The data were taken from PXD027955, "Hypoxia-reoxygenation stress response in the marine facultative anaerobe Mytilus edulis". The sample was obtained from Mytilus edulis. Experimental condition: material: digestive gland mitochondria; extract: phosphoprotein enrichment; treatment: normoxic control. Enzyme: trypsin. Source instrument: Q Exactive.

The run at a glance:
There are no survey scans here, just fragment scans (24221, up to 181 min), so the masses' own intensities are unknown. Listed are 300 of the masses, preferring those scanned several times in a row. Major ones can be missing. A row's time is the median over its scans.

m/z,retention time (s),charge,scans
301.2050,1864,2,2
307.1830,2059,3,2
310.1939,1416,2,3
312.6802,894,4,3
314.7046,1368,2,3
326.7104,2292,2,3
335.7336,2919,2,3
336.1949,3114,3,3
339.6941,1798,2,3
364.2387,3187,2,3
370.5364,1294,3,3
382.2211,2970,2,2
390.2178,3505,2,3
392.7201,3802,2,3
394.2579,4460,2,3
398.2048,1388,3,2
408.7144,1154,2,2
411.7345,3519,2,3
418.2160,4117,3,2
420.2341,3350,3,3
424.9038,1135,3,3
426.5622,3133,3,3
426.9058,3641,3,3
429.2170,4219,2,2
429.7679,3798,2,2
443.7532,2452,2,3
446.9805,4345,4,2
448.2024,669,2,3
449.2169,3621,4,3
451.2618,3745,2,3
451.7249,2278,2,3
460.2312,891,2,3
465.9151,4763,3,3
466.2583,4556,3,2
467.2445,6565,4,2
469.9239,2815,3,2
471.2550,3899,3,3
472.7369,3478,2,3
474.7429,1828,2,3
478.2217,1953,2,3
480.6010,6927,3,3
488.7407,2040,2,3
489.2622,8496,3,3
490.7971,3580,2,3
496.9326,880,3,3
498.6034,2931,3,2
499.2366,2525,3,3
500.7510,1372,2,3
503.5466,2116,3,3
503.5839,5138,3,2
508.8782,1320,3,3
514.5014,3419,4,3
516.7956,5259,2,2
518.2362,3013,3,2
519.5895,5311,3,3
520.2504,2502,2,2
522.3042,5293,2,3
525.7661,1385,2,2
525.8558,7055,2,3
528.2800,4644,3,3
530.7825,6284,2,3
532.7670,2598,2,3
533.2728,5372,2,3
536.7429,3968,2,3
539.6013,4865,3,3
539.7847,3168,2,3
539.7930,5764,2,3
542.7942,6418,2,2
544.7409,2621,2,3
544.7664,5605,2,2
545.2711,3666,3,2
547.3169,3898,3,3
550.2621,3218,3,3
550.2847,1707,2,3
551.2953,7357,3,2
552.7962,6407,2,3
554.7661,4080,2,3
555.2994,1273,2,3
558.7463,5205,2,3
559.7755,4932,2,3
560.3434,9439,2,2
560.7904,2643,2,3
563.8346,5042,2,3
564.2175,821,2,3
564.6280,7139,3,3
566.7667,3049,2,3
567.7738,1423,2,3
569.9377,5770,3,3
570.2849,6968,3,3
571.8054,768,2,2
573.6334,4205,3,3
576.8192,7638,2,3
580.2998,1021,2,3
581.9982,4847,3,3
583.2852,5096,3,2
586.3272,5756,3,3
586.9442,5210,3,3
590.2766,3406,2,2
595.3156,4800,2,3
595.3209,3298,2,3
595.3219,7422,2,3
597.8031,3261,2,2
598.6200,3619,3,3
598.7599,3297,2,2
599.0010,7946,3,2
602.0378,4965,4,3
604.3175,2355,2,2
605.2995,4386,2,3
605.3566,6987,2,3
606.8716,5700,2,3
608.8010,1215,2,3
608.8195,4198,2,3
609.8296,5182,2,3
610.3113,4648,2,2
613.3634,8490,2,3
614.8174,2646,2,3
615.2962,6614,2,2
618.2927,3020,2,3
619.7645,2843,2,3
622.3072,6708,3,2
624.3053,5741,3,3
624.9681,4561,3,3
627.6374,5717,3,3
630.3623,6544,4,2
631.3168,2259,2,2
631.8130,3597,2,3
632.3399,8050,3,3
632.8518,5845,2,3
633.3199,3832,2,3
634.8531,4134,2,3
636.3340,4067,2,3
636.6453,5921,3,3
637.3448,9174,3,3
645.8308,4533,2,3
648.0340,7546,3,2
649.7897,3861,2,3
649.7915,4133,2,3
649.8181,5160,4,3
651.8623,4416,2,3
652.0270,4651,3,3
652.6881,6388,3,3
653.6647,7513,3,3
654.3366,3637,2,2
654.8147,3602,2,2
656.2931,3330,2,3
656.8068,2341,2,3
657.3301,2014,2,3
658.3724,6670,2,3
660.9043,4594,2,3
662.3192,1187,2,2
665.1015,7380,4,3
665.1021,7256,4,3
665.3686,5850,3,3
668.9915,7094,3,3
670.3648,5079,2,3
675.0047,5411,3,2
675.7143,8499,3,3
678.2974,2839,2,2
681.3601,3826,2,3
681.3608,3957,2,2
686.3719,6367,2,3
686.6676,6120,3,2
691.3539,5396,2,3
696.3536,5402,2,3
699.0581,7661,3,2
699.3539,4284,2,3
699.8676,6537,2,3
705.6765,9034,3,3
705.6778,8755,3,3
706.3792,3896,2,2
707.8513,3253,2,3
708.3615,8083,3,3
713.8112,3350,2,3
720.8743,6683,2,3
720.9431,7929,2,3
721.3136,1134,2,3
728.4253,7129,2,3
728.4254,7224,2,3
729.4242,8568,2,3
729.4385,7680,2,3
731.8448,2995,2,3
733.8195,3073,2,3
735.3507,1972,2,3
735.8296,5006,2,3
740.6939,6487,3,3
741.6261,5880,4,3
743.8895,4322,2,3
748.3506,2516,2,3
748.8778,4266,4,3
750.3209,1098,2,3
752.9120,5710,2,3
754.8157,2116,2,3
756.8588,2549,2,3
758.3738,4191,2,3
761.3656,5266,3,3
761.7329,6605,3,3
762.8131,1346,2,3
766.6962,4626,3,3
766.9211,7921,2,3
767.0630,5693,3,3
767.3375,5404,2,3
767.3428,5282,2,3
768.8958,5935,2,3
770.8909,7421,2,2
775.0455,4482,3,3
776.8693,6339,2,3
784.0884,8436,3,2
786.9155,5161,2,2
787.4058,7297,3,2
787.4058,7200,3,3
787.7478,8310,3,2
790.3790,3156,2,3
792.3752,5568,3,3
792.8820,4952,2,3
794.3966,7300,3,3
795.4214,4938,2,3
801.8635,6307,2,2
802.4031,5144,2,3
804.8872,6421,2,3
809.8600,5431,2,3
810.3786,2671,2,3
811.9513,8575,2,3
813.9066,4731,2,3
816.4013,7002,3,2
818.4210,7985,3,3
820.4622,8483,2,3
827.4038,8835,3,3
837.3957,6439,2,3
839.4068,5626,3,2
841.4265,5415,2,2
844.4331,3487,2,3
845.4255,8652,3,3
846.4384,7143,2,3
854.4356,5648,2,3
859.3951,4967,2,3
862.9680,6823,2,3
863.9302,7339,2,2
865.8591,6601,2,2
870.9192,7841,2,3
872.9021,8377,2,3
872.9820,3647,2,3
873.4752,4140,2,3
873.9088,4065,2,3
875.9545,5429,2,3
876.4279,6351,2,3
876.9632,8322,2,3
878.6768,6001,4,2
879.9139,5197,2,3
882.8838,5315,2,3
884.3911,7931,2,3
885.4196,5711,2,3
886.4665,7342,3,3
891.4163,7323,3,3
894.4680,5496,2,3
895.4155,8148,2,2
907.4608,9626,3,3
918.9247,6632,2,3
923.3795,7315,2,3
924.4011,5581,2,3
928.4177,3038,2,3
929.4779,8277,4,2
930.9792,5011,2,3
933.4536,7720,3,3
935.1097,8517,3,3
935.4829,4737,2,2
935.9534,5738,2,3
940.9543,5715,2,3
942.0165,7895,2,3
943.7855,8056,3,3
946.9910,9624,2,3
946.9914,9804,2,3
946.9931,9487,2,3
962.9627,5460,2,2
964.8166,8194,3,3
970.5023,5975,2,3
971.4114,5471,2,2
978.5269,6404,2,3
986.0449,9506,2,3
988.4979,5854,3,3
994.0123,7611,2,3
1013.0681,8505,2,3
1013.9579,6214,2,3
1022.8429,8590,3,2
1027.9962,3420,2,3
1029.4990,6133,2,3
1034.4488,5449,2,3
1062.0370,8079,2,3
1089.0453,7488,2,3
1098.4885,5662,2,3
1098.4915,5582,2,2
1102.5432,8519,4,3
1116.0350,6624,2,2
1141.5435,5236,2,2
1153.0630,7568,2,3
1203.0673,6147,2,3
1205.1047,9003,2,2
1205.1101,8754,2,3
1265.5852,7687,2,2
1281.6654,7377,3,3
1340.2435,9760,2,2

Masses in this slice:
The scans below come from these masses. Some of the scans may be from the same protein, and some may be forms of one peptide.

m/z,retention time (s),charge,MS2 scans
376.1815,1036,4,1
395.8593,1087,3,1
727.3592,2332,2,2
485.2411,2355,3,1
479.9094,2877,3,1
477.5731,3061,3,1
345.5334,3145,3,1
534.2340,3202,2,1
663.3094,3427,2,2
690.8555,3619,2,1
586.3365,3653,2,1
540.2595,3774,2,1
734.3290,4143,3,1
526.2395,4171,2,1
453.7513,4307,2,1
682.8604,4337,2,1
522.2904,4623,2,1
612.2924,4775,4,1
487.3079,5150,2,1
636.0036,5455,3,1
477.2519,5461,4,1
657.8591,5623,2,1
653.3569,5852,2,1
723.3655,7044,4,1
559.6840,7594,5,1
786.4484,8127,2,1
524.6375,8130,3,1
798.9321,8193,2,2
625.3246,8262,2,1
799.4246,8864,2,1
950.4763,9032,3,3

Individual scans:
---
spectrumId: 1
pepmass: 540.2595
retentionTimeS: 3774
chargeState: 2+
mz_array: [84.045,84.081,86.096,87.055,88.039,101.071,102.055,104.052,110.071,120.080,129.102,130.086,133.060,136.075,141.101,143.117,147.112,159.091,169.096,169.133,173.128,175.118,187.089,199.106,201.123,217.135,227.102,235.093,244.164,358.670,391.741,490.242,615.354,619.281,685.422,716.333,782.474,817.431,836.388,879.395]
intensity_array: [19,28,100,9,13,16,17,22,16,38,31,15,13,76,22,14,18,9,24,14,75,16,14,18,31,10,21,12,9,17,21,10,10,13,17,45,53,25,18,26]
Best match: MMAMQIAGAR [probable, 90%]
Source protein: Plasminogen receptor (KT) (MEDL_8679, A0A8S3QFW2)
Interpreted peaks: Q-NH3 immonium (84.045), L/I immonium (86.096), Q immonium (101.071), M immonium (104.052), y1 (175.118), a2 (235.093), y6 (615.354), y8 (817.431)

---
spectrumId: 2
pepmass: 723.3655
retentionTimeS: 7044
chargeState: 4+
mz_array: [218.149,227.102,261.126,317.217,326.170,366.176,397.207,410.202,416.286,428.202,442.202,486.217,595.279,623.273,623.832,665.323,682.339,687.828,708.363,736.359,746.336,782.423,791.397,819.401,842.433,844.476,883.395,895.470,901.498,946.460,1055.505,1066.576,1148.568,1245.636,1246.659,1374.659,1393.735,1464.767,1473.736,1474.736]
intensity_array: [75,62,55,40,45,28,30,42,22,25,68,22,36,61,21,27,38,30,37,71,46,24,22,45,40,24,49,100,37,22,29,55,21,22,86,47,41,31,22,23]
Best match: IM(ox)AGELDHLPEVAFYM(cam)VGGIEEVVAK [unlikely, 30%] / IM(ox)AGELDHLPE(cam)VAFYMVGGIEEVVAK [unlikely, 5%]
Positional isomers that this scan does not fully resolve.
Source protein: ATP synthase subunit beta (MEDL_31158, A0A8S3S6H1), if the peptide is right
Interpreted peaks (first sequence): y2 (218.149), b2 (261.126), y3 (317.217), PEV internal (326.170), LDH internal (366.176), PEVA internal (397.207), y4 (416.286), b8²⁺ (442.202), b7-CH4SO (682.339), b7 (746.336), b8-CH4SO (819.401), y8 (844.476), b8 (883.395), y9 (901.498), b13-H2O (1374.659)

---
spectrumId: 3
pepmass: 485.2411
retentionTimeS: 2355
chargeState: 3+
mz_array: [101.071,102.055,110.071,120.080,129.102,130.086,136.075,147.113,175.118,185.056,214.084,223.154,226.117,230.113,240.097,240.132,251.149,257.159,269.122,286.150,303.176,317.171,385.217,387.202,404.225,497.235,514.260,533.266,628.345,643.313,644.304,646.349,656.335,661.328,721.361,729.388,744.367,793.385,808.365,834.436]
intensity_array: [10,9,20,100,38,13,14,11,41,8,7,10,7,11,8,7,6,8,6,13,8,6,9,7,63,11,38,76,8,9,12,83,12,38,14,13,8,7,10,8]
Best match: KQQEFM(ox)LETQR [confident, 99%]
Source protein: Plasminogen receptor (KT) (MEDL_8679, A0A8S3QFW2)
Interpreted peaks: Q immonium (101.071), E immonium (102.055), b2-H2O²⁺ (120.080), y1 (175.118), TQ internal (230.113), b2-NH3 (240.132), b2 (257.159), y2-NH3 (286.150), y2 (303.176), b3 (385.217), y3-NH3 (387.202), y3 (404.225), b4-NH3 (497.235), b4 (514.260), y4 (533.266), y5-H2O (628.345), b5-H2O (643.313), b5-NH3 (644.304), y5 (646.349), b5 (661.328), y6-CH4SO (729.388), b6-CH4SO (744.367), y6 (793.385), b6 (808.365)

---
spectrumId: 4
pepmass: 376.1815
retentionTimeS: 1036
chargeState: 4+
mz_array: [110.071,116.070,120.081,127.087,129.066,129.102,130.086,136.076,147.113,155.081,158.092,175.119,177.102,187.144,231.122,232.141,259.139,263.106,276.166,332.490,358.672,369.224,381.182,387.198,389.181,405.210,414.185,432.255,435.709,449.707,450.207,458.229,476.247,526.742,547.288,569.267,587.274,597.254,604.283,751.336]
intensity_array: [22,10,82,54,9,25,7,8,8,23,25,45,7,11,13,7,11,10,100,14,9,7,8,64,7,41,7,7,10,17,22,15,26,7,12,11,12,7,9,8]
Best match: GPSDKHEFQAETR [confident, 99%]
Source protein: TRAP1 (MEDL_12079, A0A8S3QNR0)
Interpreted peaks: H immonium (110.071), F immonium (120.081), a2 (127.087), b2 (155.081), y1-NH3 (158.092), y1 (175.119), y2-NH3 (259.139), y2 (276.166), y3-H2O (387.198), y3 (405.210), b8²⁺ (449.707), y4 (476.247), y5-NH3 (587.274), b6-H2O (604.283), b7 (751.336)

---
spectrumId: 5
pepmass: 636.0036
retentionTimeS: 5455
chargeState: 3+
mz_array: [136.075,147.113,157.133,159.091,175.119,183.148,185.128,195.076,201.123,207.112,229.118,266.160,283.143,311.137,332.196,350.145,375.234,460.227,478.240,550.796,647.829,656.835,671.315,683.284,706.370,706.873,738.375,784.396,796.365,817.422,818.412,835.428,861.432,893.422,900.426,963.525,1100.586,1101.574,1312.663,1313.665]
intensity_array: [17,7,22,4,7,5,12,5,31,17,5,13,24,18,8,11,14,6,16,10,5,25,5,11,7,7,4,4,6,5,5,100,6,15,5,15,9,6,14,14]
Best match: ALFYVPDHKPTFDLSR [probable, 90%]
Source protein: TRAP1 (MEDL_12079, A0A8S3QNR0)
Interpreted peaks: Y immonium (136.075), a2 (157.133), y1 (175.119), b2 (185.128), LS internal (201.123), DL internal (229.118), HK internal (266.160), FY-CO internal (283.143), FY internal (311.137), b3 (332.196), PDH internal (350.145), y3 (375.234), PDHK internal (478.240), y9²⁺ (550.796), y11-H2O²⁺ (647.829), y11²⁺ (656.835), y12²⁺ (706.370), y12²⁺+i (706.873), y6 (738.375), y7-H2O (817.422), y7 (835.428), y14²⁺ (861.432), y8 (963.525), y9 (1100.586), y11 (1312.663), y11+i (1313.665)

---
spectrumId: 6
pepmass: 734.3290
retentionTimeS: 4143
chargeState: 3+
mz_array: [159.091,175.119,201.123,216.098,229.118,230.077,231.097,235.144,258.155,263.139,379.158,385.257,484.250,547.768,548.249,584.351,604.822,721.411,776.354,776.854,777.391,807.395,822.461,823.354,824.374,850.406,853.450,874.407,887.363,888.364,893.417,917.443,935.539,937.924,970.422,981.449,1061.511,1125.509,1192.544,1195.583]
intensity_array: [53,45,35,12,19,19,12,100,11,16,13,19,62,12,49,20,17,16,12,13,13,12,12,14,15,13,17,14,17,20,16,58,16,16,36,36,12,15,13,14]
Best match: DNWSSNSDSGSELTHAQPIR [probable, 90%]
Source protein: TRIM56 (MEDL_13059, A0A8S3QTT6)
Interpreted peaks: W immonium (159.091), y1 (175.119), b2 (230.077), y3 (385.257), y5 (584.351), y11²⁺ (604.822), y6 (721.411), y7 (822.461), y17²⁺ (893.417), y8 (935.539)

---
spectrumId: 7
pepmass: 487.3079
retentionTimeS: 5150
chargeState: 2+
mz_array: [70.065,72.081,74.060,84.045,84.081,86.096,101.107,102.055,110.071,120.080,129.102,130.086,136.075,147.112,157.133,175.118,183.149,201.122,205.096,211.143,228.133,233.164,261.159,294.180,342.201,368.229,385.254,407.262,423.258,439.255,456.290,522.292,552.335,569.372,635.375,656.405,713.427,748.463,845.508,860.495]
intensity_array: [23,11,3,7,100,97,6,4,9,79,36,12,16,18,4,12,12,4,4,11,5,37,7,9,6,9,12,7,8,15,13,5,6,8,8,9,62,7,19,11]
Best match: KPLIDLFK [confident, 99%]
Source protein: ATPeF0S (MEDL_53671, A0A8S3UGF6)
Interpreted peaks: P immonium (70.065), K-NH3 immonium (84.081), L/I immonium (86.096), a1 (101.107), F immonium (120.080), y1-H2O (129.102), y1-NH3 (130.086), y1 (147.112), PL-CO internal (183.149), PL internal (211.143), y2 (294.180), LID internal (342.201), y3 (407.262), y7²⁺ (423.258), PLID internal (439.255), y4 (522.292), PLIDL internal (552.335), y5 (635.375), y6 (748.463), y7 (845.508)
Probable co-eluting peptide: LFGSLAPLR (2+), giving y1 (175.118), b2 (261.159), y3 (385.254), y4 (456.290), y5 (569.372), y6 (656.405), y7 (713.427), y8 (860.495)

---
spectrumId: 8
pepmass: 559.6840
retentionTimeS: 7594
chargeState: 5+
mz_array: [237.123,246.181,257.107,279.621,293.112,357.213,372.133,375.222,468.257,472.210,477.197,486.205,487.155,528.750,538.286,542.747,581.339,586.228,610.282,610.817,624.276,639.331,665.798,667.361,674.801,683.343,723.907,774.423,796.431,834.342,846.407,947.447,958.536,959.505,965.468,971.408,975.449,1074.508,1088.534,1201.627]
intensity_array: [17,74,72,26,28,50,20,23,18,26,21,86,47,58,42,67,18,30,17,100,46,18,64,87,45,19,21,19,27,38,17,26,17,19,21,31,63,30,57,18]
Best match: unidentified

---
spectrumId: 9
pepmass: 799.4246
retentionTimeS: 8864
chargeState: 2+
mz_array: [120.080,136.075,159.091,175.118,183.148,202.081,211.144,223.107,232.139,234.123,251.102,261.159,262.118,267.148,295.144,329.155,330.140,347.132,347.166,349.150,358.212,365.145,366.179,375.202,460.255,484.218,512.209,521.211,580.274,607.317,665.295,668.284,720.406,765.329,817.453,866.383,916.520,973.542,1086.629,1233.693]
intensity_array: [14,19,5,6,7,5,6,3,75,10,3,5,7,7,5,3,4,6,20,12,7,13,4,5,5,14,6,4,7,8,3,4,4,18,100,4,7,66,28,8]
Best match: YSNFLGVPIFLN(deam)GR [confident, 99%]
Source protein: TRAP1 (MEDL_12079, A0A8S3QNR0)
Interpreted peaks: F immonium (120.080), Y immonium (136.075), y1 (175.118), PI-CO internal (183.148), SN internal (202.081), PI internal (211.144), a2 (223.107), y2 (232.139), NF-CO internal (234.123), b2 (251.102), FL internal (261.159), NF internal (262.118), y3-H2O (329.155), y3-NH3 (330.140), b3-H2O (347.132), y3 (347.166), SNF internal (349.150), PIF internal (358.212), b3 (365.145), NFL internal (375.202), y4 (460.255), a4 (484.218), b4 (512.209), y5 (607.317), b6-NH3 (665.295), y6 (720.406), y7 (817.453), y8 (916.520), y9 (973.542), y10 (1086.629), y11 (1233.693)

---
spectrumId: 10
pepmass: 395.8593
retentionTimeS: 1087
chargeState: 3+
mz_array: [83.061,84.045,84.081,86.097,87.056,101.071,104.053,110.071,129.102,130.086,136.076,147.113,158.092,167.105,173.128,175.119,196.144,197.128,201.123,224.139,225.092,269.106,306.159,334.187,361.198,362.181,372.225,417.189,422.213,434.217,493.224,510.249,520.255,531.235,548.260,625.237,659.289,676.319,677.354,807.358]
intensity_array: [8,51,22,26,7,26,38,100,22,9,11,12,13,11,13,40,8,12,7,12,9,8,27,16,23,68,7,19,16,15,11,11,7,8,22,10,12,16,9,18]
Best match: QIHMQNQMR [confident, 99%]
Source protein: Plasminogen receptor (KT) (MEDL_8679, A0A8S3QFW2)
Interpreted peaks: Q-NH3 immonium (84.045), L/I immonium (86.097), N immonium (87.056), a1 (101.071), M immonium (104.053), H immonium (110.071), y1-NH3 (158.092), y1 (175.119), b2-H2O (224.139), HM internal (269.106), y2 (306.159), b3-H2O (361.198), b3-NH3 (362.181), y3-NH3 (417.189), y3 (434.217), b4-NH3 (493.224), b4 (510.249), y4-NH3 (531.235), y4 (548.260), y5-NH3 (659.289), y5 (676.319), y6 (807.358)

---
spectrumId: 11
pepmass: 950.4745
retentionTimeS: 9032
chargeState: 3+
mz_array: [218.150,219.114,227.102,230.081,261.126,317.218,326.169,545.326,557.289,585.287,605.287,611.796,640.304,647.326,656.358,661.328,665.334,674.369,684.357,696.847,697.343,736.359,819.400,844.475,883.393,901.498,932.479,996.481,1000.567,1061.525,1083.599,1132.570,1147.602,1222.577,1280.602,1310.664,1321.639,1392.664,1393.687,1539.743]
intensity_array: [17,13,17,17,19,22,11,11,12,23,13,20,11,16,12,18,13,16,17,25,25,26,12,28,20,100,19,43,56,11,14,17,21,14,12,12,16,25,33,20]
Best match: IM(ox)AGELDHLPEVAFYM(ox)VGGIEEVVAK [confident, 99%]
Source protein: ATP synthase subunit beta (MEDL_31158, A0A8S3S6H1)
Interpreted peaks: y2 (218.150), AF internal (219.114), PE internal (227.102), b2 (261.126), y3 (317.218), PEV internal (326.169), y5 (545.326), b11²⁺ (611.796), y12-NH3²⁺ (647.326), y6-H2O (656.358), b12²⁺ (661.328), y6 (674.369), b13²⁺ (696.847), b13²⁺+i (697.343), b8-CH4SO (819.400), y8 (844.475), b8 (883.393), y9 (901.498), b9-CH4SO (932.479), b9 (996.481), y10 (1000.567), y11-CH4SO (1083.599), y11 (1147.602), b11 (1222.577), y12 (1310.664), b12 (1321.639), b13 (1392.664), b14 (1539.743)

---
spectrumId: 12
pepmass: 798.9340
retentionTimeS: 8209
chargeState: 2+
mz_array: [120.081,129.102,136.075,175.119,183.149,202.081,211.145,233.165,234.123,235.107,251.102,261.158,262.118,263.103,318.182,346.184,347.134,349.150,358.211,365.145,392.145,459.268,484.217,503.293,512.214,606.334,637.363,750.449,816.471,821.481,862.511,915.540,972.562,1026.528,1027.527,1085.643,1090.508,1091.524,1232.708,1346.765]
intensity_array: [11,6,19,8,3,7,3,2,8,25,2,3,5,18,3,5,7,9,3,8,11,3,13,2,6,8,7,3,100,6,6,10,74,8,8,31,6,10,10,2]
Relative to scan 9, the neutral mass is about 0.98 Da lighter. Shared peaks include scan 9's b2, b3, b4 and y1. Shifted by that mass: scan 9's y3 to 346.184, y4 to 459.268, y5 to 606.334, y7 to 816.471, y8 to 915.540.
Best match: YSNFLGVPIFLNGR [confident, 99%]
Source protein: TRAP1 (MEDL_12079, A0A8S3QNR0)
Interpreted peaks: F immonium (120.081), Y immonium (136.075), y1 (175.119), PI-CO internal (183.149), SN internal (202.081), PI internal (211.145), FL-CO internal (233.165), NF-CO internal (234.123), b2 (251.102), FL internal (261.158), NF internal (262.118), FLG internal (318.182), y3 (346.184), b3-H2O (347.134), SNF internal (349.150), PIF internal (358.211), b3 (365.145), y4 (459.268), a4 (484.217), b4 (512.214), y5 (606.334), y7 (816.471), y8 (915.540), y9 (972.562), y10 (1085.643), y11 (1232.708), y12 (1346.765)

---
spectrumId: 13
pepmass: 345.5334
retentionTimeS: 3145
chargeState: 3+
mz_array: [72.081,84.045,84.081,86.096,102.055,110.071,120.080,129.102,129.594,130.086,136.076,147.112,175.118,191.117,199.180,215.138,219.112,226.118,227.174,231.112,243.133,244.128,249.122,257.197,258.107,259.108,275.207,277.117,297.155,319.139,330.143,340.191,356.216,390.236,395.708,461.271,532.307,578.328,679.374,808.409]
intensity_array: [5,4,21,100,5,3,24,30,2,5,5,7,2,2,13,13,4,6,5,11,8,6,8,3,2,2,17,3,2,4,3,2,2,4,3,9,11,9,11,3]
Best match: LLEFAADKK [confident, 99%]
Source protein: Large ribosomal subunit protein bL12m (MEDL_32114, A0A8S3SKF7)
Interpreted peaks: E-H2O immonium (84.045), K-NH3 immonium (84.081), L/I immonium (86.096), E immonium (102.055), F immonium (120.080), y1-H2O (129.102), y2-NH3²⁺ (129.594), y1-NH3 (130.086), y1 (147.112), FA-CO internal (191.117), a2 (199.180), LE-CO internal (215.138), FA internal (219.112), b2 (227.174), LE internal (243.133), DK internal (244.128), EF-CO internal (249.122), y2-H2O (257.197), AAD internal (258.107), EF-H2O internal (259.108), y2 (275.207), EF internal (277.117), y6²⁺ (340.191), b3 (356.216), y3 (390.236), y7-H2O²⁺ (395.708), y4 (461.271), y5 (532.307), y6 (679.374), y7 (808.409)

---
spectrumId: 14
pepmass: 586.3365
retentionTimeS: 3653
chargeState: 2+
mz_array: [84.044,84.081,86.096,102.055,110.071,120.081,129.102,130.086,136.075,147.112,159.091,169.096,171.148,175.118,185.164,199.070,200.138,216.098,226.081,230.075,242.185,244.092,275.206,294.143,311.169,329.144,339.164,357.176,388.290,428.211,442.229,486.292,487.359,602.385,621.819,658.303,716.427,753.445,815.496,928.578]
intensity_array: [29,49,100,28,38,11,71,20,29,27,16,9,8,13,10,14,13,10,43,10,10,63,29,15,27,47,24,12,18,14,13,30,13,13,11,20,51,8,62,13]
Best match: ENIVNDVIKK [confident, 99%]
Source protein: TRAP1 (MEDL_12079, A0A8S3QNR0)
Interpreted peaks: E-H2O immonium (84.044), K-NH3 immonium (84.081), L/I immonium (86.096), a1 (102.055), y1-H2O (129.102), y1-NH3 (130.086), y1 (147.112), a2 (216.098), b2-H2O (226.081), ND internal (230.075), IK internal (242.185), b2 (244.092), y2 (275.206), VND internal (329.144), b3-H2O (339.164), b3 (357.176), y3 (388.290), VNDV internal (428.211), IVND internal (442.229), y4 (487.359), y5 (602.385), y6 (716.427), y7 (815.496), y8 (928.578)

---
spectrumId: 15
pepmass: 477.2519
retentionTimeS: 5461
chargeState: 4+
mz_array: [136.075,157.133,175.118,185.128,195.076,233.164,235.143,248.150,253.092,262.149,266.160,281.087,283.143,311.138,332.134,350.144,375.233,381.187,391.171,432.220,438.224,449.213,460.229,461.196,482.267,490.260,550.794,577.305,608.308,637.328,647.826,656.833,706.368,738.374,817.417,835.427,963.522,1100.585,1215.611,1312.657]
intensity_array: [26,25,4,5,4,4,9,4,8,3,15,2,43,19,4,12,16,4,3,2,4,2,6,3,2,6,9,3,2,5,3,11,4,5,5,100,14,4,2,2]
Same neutral mass as scan 5, in a different charge state and at about the same time. The peaks in common include that scan's y6, y7, y8, y9, y9²⁺, y11, y11²⁺ and y12²⁺.
Best match: ALFYVPDHKPTFDLSR [confident, 99%]
Source protein: TRAP1 (MEDL_12079, A0A8S3QNR0)
Interpreted peaks: Y immonium (136.075), a2 (157.133), y1 (175.118), b2 (185.128), DH internal (253.092), y2 (262.149), HK internal (266.160), FY-CO internal (283.143), FY internal (311.138), PDH internal (350.144), y3 (375.233), DHK internal (381.187), y11³⁺ (438.224), VPDH internal (449.213), y8²⁺ (482.267), y4 (490.260), y9²⁺ (550.794), y10²⁺ (608.308), y5 (637.328), y11-H2O²⁺ (647.826), y11²⁺ (656.833), y12²⁺ (706.368), y6 (738.374), y7-H2O (817.417), y7 (835.427), y8 (963.522), y9 (1100.585), y10 (1215.611), y11 (1312.657)

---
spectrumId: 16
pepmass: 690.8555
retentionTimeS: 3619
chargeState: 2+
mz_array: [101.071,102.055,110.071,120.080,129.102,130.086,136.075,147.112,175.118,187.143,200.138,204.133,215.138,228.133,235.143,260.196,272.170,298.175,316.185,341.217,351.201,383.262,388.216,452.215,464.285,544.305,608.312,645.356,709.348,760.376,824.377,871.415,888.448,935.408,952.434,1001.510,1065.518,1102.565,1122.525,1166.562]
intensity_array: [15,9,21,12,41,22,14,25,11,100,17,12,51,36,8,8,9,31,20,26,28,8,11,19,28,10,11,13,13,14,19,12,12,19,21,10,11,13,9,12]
Best match: TLTIQDTGVGM(ox)TK [confident, 99%]
Source protein: TRAP1 (MEDL_12079, A0A8S3QNR0)
Interpreted peaks: Q immonium (101.071), y1-H2O (129.102), y1-NH3 (130.086), y1 (147.112), a2 (187.143), b2 (215.138), b3-H2O (298.175), b3 (316.185), y4-CH4SO (388.216), y4 (452.215), y6-CH4SO (544.305), y7-CH4SO (645.356), y7 (709.348), y8-CH4SO (760.376), y8 (824.377), y9-NH3 (935.408), y9 (952.434), y10 (1065.518), y11-CH4SO (1102.565), y11 (1166.562)

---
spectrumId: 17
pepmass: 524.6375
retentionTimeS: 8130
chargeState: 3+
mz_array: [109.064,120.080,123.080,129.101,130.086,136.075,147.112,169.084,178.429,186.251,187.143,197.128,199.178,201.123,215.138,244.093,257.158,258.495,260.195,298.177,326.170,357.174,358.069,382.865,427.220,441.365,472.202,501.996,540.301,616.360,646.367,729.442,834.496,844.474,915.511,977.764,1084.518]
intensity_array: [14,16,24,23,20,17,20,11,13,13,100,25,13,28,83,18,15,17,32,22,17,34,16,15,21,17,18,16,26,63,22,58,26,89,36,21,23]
Best match: LTLTEVADLNELLK [probable, 90%]
Source protein: Large ribosomal subunit protein bL12m (MEDL_32114, A0A8S3SKF7)
Interpreted peaks: y1-H2O (129.101), y1-NH3 (130.086), y1 (147.112), y3²⁺ (187.143), b2-H2O (197.128), b2 (215.138), NE internal (244.093), y2 (260.195), LNE internal (357.174), DLNE internal (472.202), b5-H2O (540.301), y5 (616.360), y6 (729.442), y7 (844.474), y8 (915.511)

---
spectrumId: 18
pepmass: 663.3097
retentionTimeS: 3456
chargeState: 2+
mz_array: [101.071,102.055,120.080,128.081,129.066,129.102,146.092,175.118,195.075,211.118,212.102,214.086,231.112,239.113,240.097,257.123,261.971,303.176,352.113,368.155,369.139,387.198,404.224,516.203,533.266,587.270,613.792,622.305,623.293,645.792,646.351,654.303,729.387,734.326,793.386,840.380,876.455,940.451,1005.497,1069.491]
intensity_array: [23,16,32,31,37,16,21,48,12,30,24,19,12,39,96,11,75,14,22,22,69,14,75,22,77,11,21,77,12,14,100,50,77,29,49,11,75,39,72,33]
Relative to scan 3, this peptide measures about 128.10 Da lighter. Shared peaks include scan 3's y1, y2, y3, y4, y5 and y6. Moved by the same mass: scan 3's b3 to 257.123 (b2 here).
Best match: QQEFM(ox)LETQR [confident, 99%]
Source protein: Plasminogen receptor (KT) (MEDL_8679, A0A8S3QFW2)
Interpreted peaks: a1 (101.071), E immonium (102.055), F immonium (120.080), y1 (175.118), b2-H2O (239.113), b2-NH3 (240.097), b2 (257.123), y2 (303.176), b3-H2O (368.155), b3-NH3 (369.139), y3-NH3 (387.198), y3 (404.224), b4-NH3 (516.203), y4 (533.266), y5 (646.351), parent-H2O²⁺ (654.303), y6-CH4SO (729.387), y6 (793.386), y7-CH4SO (876.455), y7 (940.451), y8-CH4SO (1005.497), y8 (1069.491)

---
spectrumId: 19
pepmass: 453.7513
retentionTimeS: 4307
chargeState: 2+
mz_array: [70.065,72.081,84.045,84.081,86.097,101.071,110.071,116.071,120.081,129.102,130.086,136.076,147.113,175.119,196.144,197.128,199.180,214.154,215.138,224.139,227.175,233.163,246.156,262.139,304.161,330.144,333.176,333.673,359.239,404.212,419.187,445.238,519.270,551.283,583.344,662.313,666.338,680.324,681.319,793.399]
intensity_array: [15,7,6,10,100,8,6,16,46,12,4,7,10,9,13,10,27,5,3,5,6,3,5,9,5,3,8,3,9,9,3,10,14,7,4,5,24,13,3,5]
Against scan 13, the neutral mass is about 128.09 Da lighter. Shared peaks include scan 13's b2 and y1. Moved by the same mass: that scan's y3 to 262.139 (y2 here), y4 to 333.176 (y3 here), y5 to 404.212 (y4 here), y6 to 551.283 (y5 here), y7 to 680.324 (y6 here).
Best match: LLEFAADK [confident, 99%]
Source protein: Large ribosomal subunit protein bL12m (MEDL_32114, A0A8S3SKF7)
Interpreted peaks: E-H2O immonium (84.045), K-NH3 immonium (84.081), L/I immonium (86.097), F immonium (120.081), y1-H2O (129.102), y1-NH3 (130.086), y1 (147.113), a2 (199.180), b2 (227.175), y2 (262.139), y3 (333.176), y4 (404.212), parent-NH3²⁺ (445.238), y5 (551.283), y6-H2O (662.313), y6 (680.324), y7 (793.399)

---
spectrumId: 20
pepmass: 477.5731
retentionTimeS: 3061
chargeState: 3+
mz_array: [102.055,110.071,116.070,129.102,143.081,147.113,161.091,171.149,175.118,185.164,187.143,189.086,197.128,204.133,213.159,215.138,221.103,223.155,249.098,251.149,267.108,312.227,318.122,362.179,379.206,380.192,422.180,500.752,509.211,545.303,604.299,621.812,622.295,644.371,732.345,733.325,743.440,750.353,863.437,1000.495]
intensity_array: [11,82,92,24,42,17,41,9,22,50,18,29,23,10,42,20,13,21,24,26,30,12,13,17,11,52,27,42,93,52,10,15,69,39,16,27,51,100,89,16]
Best match: STLEHLQISSC(cam)R [confident, 99%]
Source protein: ATPeF0S (MEDL_53671, A0A8S3UGF6)
Interpreted peaks: E immonium (102.055), H immonium (110.071), a2 (161.091), y1 (175.118), TL-CO internal (187.143), b2 (189.086), TL-H2O internal (197.128), TL internal (215.138), HL-CO internal (223.155), EH-H2O internal (249.098), HL internal (251.149), EH internal (267.108), y2-NH3 (318.122), LEH-H2O internal (362.179), HLQ internal (379.206), LEH internal (380.192), y3 (422.180), y8²⁺ (500.752), y4 (509.211), y10²⁺ (621.812), y5 (622.295), y6-H2O (732.345), y6-NH3 (733.325), y6 (750.353), y7 (863.437), y8 (1000.495)

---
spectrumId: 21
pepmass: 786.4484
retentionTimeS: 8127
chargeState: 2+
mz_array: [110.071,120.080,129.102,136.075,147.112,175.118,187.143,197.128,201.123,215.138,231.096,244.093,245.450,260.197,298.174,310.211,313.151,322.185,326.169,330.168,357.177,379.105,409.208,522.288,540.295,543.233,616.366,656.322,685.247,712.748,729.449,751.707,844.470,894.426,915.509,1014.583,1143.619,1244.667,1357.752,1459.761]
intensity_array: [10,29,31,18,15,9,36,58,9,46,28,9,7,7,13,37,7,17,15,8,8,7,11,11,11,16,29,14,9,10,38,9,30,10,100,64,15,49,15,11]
Same neutral mass as scan 17, in a different charge state and at about the same time. The peaks in common include scan 17's b2, y1, y2, y5, y6, y7 and y8.
Best match: LTLTEVADLNELLK [confident, 99%]
Source protein: Large ribosomal subunit protein bL12m (MEDL_32114, A0A8S3SKF7)
Interpreted peaks: y1-H2O (129.102), y1 (147.112), a2 (187.143), b2-H2O (197.128), b2 (215.138), TE internal (231.096), NE internal (244.093), y2 (260.197), b3-H2O (310.211), LNE internal (357.177), b5-H2O (540.295), y5 (616.366), y6 (729.449), y7 (844.470), y8 (915.509), y9 (1014.583), y10 (1143.619), y11 (1244.667), y12 (1357.752)

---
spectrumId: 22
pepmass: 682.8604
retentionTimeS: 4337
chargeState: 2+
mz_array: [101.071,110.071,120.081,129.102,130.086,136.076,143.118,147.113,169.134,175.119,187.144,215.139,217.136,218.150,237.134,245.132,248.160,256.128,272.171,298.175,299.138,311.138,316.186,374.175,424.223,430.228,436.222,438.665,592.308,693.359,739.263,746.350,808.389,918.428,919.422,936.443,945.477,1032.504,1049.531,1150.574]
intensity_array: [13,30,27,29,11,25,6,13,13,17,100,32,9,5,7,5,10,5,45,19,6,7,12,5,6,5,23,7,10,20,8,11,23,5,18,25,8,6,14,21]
Relative to scan 16, the neutral mass is about 15.99 Da lighter. Shared peaks include that scan's b2, b3 and y1. Moved by the same mass: scan 16's y4 to 436.222, y7 to 693.359, y8 to 808.389, y9 to 936.443, y10 to 1049.531.
Best match: TLTIQDTGVGMTK [confident, 99%]
Source protein: TRAP1 (MEDL_12079, A0A8S3QNR0)
Interpreted peaks: Q immonium (101.071), y1-H2O (129.102), y1-NH3 (130.086), y1 (147.113), a2 (187.144), b2 (215.139), y2 (248.160), b3-H2O (298.175), b3 (316.186), y4 (436.222), y6 (592.308), y7 (693.359), y8 (808.389), y9-H2O (918.428), y9-NH3 (919.422), y9 (936.443), y10-NH3 (1032.504), y10 (1049.531), y11 (1150.574)

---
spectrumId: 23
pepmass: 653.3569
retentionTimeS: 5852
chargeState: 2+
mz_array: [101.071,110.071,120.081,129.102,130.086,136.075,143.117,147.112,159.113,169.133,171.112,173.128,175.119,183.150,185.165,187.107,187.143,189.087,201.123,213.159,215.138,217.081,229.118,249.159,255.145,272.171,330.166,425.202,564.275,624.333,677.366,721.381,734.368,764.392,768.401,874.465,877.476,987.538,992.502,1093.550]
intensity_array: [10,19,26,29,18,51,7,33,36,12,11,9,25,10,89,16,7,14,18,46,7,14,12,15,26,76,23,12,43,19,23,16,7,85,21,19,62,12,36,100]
Best match: none found

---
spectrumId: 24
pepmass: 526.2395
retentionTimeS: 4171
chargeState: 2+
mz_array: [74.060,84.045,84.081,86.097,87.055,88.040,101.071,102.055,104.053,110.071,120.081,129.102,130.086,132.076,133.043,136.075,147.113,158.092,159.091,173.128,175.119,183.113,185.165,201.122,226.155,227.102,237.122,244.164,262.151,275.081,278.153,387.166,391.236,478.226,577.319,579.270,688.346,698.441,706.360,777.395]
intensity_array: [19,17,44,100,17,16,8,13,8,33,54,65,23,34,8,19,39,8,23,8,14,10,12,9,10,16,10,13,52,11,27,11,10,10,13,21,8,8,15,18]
Best match: NC(cam)AEWLMK [confident, 99%]
Source protein: ATPeF0S (MEDL_53671, A0A8S3UGF6)
Interpreted peaks: E-H2O immonium (84.045), K-NH3 immonium (84.081), L/I immonium (86.097), a1 (87.055), E immonium (102.055), M immonium (104.053), y1-H2O (129.102), y1-NH3 (130.086), C(cam) immonium (133.043), y1 (147.113), W immonium (159.091), b2 (275.081), y2 (278.153), AEW internal (387.166), y3 (391.236), y4 (577.319), y5-H2O (688.346), y5 (706.360), y6 (777.395)

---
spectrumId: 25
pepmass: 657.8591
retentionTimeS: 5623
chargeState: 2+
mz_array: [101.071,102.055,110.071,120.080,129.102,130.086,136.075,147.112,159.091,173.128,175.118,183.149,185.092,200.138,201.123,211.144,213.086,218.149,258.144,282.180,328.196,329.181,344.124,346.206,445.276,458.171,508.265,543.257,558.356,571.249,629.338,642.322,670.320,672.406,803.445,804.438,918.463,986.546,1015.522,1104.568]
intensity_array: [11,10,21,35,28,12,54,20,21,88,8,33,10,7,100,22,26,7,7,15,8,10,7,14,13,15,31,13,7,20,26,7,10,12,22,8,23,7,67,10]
Best match: SLVPDMNLVQAK [confident, 99%]
Source protein: Large ribosomal subunit protein bL12m (MEDL_32114, A0A8S3SKF7)
Interpreted peaks: Q immonium (101.071), y1-H2O (129.102), y1-NH3 (130.086), y1 (147.112), a2 (173.128), PD-CO internal (185.092), y2-H2O (200.138), b2 (201.123), PD internal (213.086), y2 (218.149), b3-H2O (282.180), y6-NH3²⁺ (328.196), y3-NH3 (329.181), PDM internal (344.124), y3 (346.206), y4 (445.276), PDMN internal (458.171), y9²⁺ (508.265), y5 (558.356), PDMNL internal (571.249), PDMNLV internal (670.320), y6 (672.406), y7 (803.445), y8 (918.463), y9 (1015.522)

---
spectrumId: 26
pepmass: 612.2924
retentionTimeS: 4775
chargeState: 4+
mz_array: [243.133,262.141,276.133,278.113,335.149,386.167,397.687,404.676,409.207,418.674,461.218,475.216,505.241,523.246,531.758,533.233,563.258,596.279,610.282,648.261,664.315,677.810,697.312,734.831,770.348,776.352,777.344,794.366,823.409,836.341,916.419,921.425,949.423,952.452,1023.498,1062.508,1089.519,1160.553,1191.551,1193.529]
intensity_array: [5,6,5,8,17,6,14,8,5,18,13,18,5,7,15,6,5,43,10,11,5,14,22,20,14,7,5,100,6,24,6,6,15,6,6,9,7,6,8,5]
Best match: FQGHDNHILEYNALPSSNFDK [confident, 99%]
Source protein: ATPeF0S (MEDL_53671, A0A8S3UGF6)
Interpreted peaks: LE internal (243.133), y2 (262.141), b2 (276.133), YN internal (278.113), PSSN internal (386.167), y7²⁺ (397.687), y3 (409.207), b7²⁺ (418.674), b8²⁺ (475.216), y4-H2O (505.241), y4 (523.246), b9²⁺ (531.758), PSSNF internal (533.233), b10²⁺ (596.279), y5 (610.282), PSSNFD internal (648.261), b11²⁺ (677.810), y6 (697.312), b12²⁺ (734.831), b13²⁺ (770.348), y7-H2O (776.352), y7-NH3 (777.344), y7 (794.366), b7 (836.341), a8 (921.425), b8 (949.423), b9 (1062.508), b10 (1191.551)

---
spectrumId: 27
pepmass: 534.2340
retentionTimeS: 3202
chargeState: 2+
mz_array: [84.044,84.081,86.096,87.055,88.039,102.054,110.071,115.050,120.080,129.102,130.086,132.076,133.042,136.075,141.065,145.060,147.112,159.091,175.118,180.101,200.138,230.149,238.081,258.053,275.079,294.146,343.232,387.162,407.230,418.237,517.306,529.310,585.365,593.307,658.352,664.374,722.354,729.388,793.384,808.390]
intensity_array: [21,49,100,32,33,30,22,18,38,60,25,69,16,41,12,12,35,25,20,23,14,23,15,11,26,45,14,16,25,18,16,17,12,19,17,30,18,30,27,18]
Relative to scan 24, the neutral mass is about 15.99 Da heavier. Shared peaks include scan 24's b2 and y1. Moved by the same mass: that scan's y2 to 294.146, y3 to 407.230, y4 to 593.307, y5 to 722.354, y6 to 793.384.
Best match: NC(cam)AEWLM(ox)K [confident, 99%]
Source protein: ATPeF0S (MEDL_53671, A0A8S3UGF6)
Interpreted peaks: E-H2O immonium (84.044), K-NH3 immonium (84.081), L/I immonium (86.096), a1 (87.055), E immonium (102.054), y1-H2O (129.102), y1-NH3 (130.086), C(cam) immonium (133.042), y1 (147.112), W immonium (159.091), y2-CH4SO (230.149), b2-NH3 (258.053), b2 (275.079), y2 (294.146), y3-CH4SO (343.232), AEW internal (387.162), y3 (407.230), y4-CH4SO (529.310), y4 (593.307), y5-CH4SO (658.352), y5 (722.354), y6-CH4SO (729.388), y6 (793.384)

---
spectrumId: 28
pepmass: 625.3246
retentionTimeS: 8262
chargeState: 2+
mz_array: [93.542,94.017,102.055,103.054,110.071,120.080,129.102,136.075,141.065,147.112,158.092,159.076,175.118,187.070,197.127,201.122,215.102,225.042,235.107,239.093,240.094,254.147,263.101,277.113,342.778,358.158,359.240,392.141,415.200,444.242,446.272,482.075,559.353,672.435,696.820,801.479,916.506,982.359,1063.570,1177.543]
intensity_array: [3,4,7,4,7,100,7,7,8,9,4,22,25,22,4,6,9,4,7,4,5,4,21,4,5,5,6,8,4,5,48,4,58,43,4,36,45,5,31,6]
Best match: GEFDELISALR [confident, 99%]
Source protein: DAAM (MEDL_20191, A0A8S3RG18)
Interpreted peaks: E immonium (102.055), F immonium (120.080), y1-NH3 (158.092), a2 (159.076), y1 (175.118), b2 (187.070), IS internal (201.122), FD-CO internal (235.107), FD internal (263.101), DEL internal (358.158), y3 (359.240), EFD internal (392.141), y4 (446.272), y5 (559.353), y6 (672.435), y7 (801.479), y8 (916.506), y9 (1063.570)

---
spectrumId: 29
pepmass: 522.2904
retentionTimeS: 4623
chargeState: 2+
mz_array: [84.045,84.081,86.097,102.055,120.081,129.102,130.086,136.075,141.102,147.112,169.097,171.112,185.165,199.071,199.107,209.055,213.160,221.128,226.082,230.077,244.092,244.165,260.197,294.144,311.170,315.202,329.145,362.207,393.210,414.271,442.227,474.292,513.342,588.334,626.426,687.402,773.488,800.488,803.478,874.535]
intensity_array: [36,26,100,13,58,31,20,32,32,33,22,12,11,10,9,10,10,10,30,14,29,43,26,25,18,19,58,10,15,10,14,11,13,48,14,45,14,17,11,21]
Against scan 14, the neutral mass is about 128.09 Da lighter. Recurring here: that scan's b2 and y1. Moved by the same mass: scan 14's y3 to 260.197 (y2 here), y5 to 474.292 (y4 here), y6 to 588.334 (y5 here), y7 to 687.402 (y6 here), y8 to 800.488 (y7 here).
Best match: ENIVNDVIK [confident, 99%]
Source protein: TRAP1 (MEDL_12079, A0A8S3QNR0)
Interpreted peaks: E-H2O immonium (84.045), K-NH3 immonium (84.081), L/I immonium (86.097), a1 (102.055), y1-H2O (129.102), y1-NH3 (130.086), y1 (147.112), b2-H2O (226.082), b2 (244.092), y2 (260.197), VND internal (329.145), IVND internal (442.227), y4 (474.292), y5 (588.334), y6 (687.402), y7 (800.488)
Probable co-eluting peptide: APTFLVVAPK (2+), giving b2 (169.097), y2 (244.165), y3 (315.202), y4 (414.271), y5 (513.342), y6 (626.426), y7 (773.488), y8 (874.535)

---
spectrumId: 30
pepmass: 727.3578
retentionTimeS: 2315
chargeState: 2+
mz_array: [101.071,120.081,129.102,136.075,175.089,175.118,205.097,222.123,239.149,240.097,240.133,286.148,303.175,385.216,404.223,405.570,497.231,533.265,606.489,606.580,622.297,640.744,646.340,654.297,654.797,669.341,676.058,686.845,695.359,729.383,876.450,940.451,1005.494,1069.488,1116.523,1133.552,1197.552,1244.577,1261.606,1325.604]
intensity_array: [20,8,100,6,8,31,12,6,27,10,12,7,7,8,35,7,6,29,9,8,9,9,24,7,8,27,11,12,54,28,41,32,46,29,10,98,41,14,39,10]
Same neutral mass as scan 3, at another charge. Shared peaks include that scan's b3, y1, y2, y3, y4 and y5.
Best match: KQQEFM(ox)LETQR [confident, 99%]
Source protein: Plasminogen receptor (KT) (MEDL_8679, A0A8S3QFW2)
Interpreted peaks: Q immonium (101.071), F immonium (120.081), y1 (175.118), b2-H2O (239.149), b2-NH3 (240.133), y2-NH3 (286.148), y2 (303.175), b3 (385.216), y3 (404.223), b4-NH3 (497.231), y4 (533.265), y5 (646.340), y10-H2O²⁺ (654.297), y10-NH3²⁺ (654.797), parent-CH4SO²⁺ (695.359), y6-CH4SO (729.383), y7-CH4SO (876.450), y7 (940.451), y8-CH4SO (1005.494), y8 (1069.488), y9-CH4SO (1133.552), y9 (1197.552), y10-CH4SO (1261.606), y10 (1325.604)

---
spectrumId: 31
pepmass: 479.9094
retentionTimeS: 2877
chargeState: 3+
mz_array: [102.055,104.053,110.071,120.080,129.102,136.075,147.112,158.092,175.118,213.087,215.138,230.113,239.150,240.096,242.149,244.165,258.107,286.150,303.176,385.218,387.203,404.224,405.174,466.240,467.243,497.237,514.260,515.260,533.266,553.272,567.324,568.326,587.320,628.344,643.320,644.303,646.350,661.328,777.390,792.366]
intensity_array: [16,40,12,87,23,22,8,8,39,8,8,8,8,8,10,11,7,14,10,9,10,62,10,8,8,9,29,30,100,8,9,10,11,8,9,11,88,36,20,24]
Against scan 30, this peptide measures about 15.99 Da lighter. Shared peaks include scan 30's b3, y1, y2, y3, y4 and y5.
Best match: KQQEFMLETQR [confident, 99%]
Source protein: Plasminogen receptor (KT) (MEDL_8679, A0A8S3QFW2)
Interpreted peaks: E immonium (102.055), M immonium (104.053), b2-H2O²⁺ (120.080), y1-NH3 (158.092), y1 (175.118), TQ internal (230.113), b2-H2O (239.150), QE-H2O internal (240.096), QE internal (258.107), y2-NH3 (286.150), y2 (303.176), b3 (385.218), y3 (404.224), QEF internal (405.174), b4-NH3 (497.237), b4 (514.260), y4-H2O (515.260), y4 (533.266), y5-H2O (628.344), b5-H2O (643.320), b5-NH3 (644.303), y5 (646.350), b5 (661.328), y6 (777.390), b6 (792.366)

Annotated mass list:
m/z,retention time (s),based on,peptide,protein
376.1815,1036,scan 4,GPSDKHEFQAETR,TRAP1 (A0A8S3QNR0)
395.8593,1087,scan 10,QIHMQNQMR,Plasminogen receptor (KT) (A0A8S3QFW2)
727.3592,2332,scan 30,KQQEFM(ox)LETQR,Plasminogen receptor (KT) (A0A8S3QFW2)
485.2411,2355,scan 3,KQQEFM(ox)LETQR,Plasminogen receptor (KT) (A0A8S3QFW2)
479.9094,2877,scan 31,KQQEFMLETQR,Plasminogen receptor (KT) (A0A8S3QFW2)
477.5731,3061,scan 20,STLEHLQISSC(cam)R,ATPeF0S (A0A8S3UGF6)
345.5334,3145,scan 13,LLEFAADKK,Large ribosomal subunit protein bL12m (A0A8S3SKF7)
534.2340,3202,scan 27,NC(cam)AEWLM(ox)K,ATPeF0S (A0A8S3UGF6)
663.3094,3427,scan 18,QQEFM(ox)LETQR,Plasminogen receptor (KT) (A0A8S3QFW2)
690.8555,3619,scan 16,TLTIQDTGVGM(ox)TK,TRAP1 (A0A8S3QNR0)
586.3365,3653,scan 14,ENIVNDVIKK,TRAP1 (A0A8S3QNR0)
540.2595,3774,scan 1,MMAMQIAGAR,Plasminogen receptor (KT) (A0A8S3QFW2)
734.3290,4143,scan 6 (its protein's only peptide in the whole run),DNWSSNSDSGSELTHAQPIR,TRIM56 (A0A8S3QTT6) (rests on one peptide)
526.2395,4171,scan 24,NC(cam)AEWLMK,ATPeF0S (A0A8S3UGF6)
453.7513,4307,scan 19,LLEFAADK,Large ribosomal subunit protein bL12m (A0A8S3SKF7)
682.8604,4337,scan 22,TLTIQDTGVGMTK,TRAP1 (A0A8S3QNR0)
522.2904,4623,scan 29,ENIVNDVIK,TRAP1 (A0A8S3QNR0)
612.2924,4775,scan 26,FQGHDNHILEYNALPSSNFDK,ATPeF0S (A0A8S3UGF6)
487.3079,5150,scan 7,KPLIDLFK,ATPeF0S (A0A8S3UGF6)
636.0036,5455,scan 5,ALFYVPDHKPTFDLSR,TRAP1 (A0A8S3QNR0)
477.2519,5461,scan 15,ALFYVPDHKPTFDLSR,TRAP1 (A0A8S3QNR0)
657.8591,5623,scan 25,SLVPDMNLVQAK,Large ribosomal subunit protein bL12m (A0A8S3SKF7)
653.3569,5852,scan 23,unlabelled,-
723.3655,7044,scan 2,IM(ox)AGELDHLPEVAFYM(cam)VGGIEEVVAK (only a guess),"ATP synthase subunit beta (A0A8S3S6H1), if the peptide is right"
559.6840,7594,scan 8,unlabelled,-
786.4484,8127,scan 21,LTLTEVADLNELLK,Large ribosomal subunit protein bL12m (A0A8S3SKF7)
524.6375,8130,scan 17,LTLTEVADLNELLK,Large ribosomal subunit protein bL12m (A0A8S3SKF7)
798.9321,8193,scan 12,YSNFLGVPIFLNGR,TRAP1 (A0A8S3QNR0)
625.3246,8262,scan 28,GEFDELISALR,DAAM (A0A8S3RG18)
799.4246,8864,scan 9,YSNFLGVPIFLN(deam)GR,TRAP1 (A0A8S3QNR0)
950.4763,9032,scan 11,IM(ox)AGELDHLPEVAFYM(ox)VGGIEEVVAK,ATP synthase subunit beta (A0A8S3S6H1)

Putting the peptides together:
- Scans 1, 3, 10, 18, 30 and 31: 4 peptides of Plasminogen receptor (KT) (MEDL_8679, A0A8S3QFW2). These scans cover residues 15-25, 31-39 and 42-51 of its 153 residues.
- Scans 4, 5, 9, 12, 14, 15, 16, 22 and 29: 6 peptides of TRAP1 (MEDL_12079, A0A8S3QNR0). These scans cover residues 100-112, 173-185, 288-311 and 362-377 of its 733 residues.
- Scans 7, 20, 24, 26 and 27: 4 peptides of ATPeF0S (MEDL_53671, A0A8S3UGF6). These scans cover residues 81-88, 95-115, 166-177 and 210-217 of its 230 residues.
- Scans 13, 17, 19, 21 and 25: 4 peptides of Large ribosomal subunit protein bL12m (MEDL_32114, A0A8S3SKF7). These scans cover residues 67-80, 121-129 and 138-149 of its 185 residues.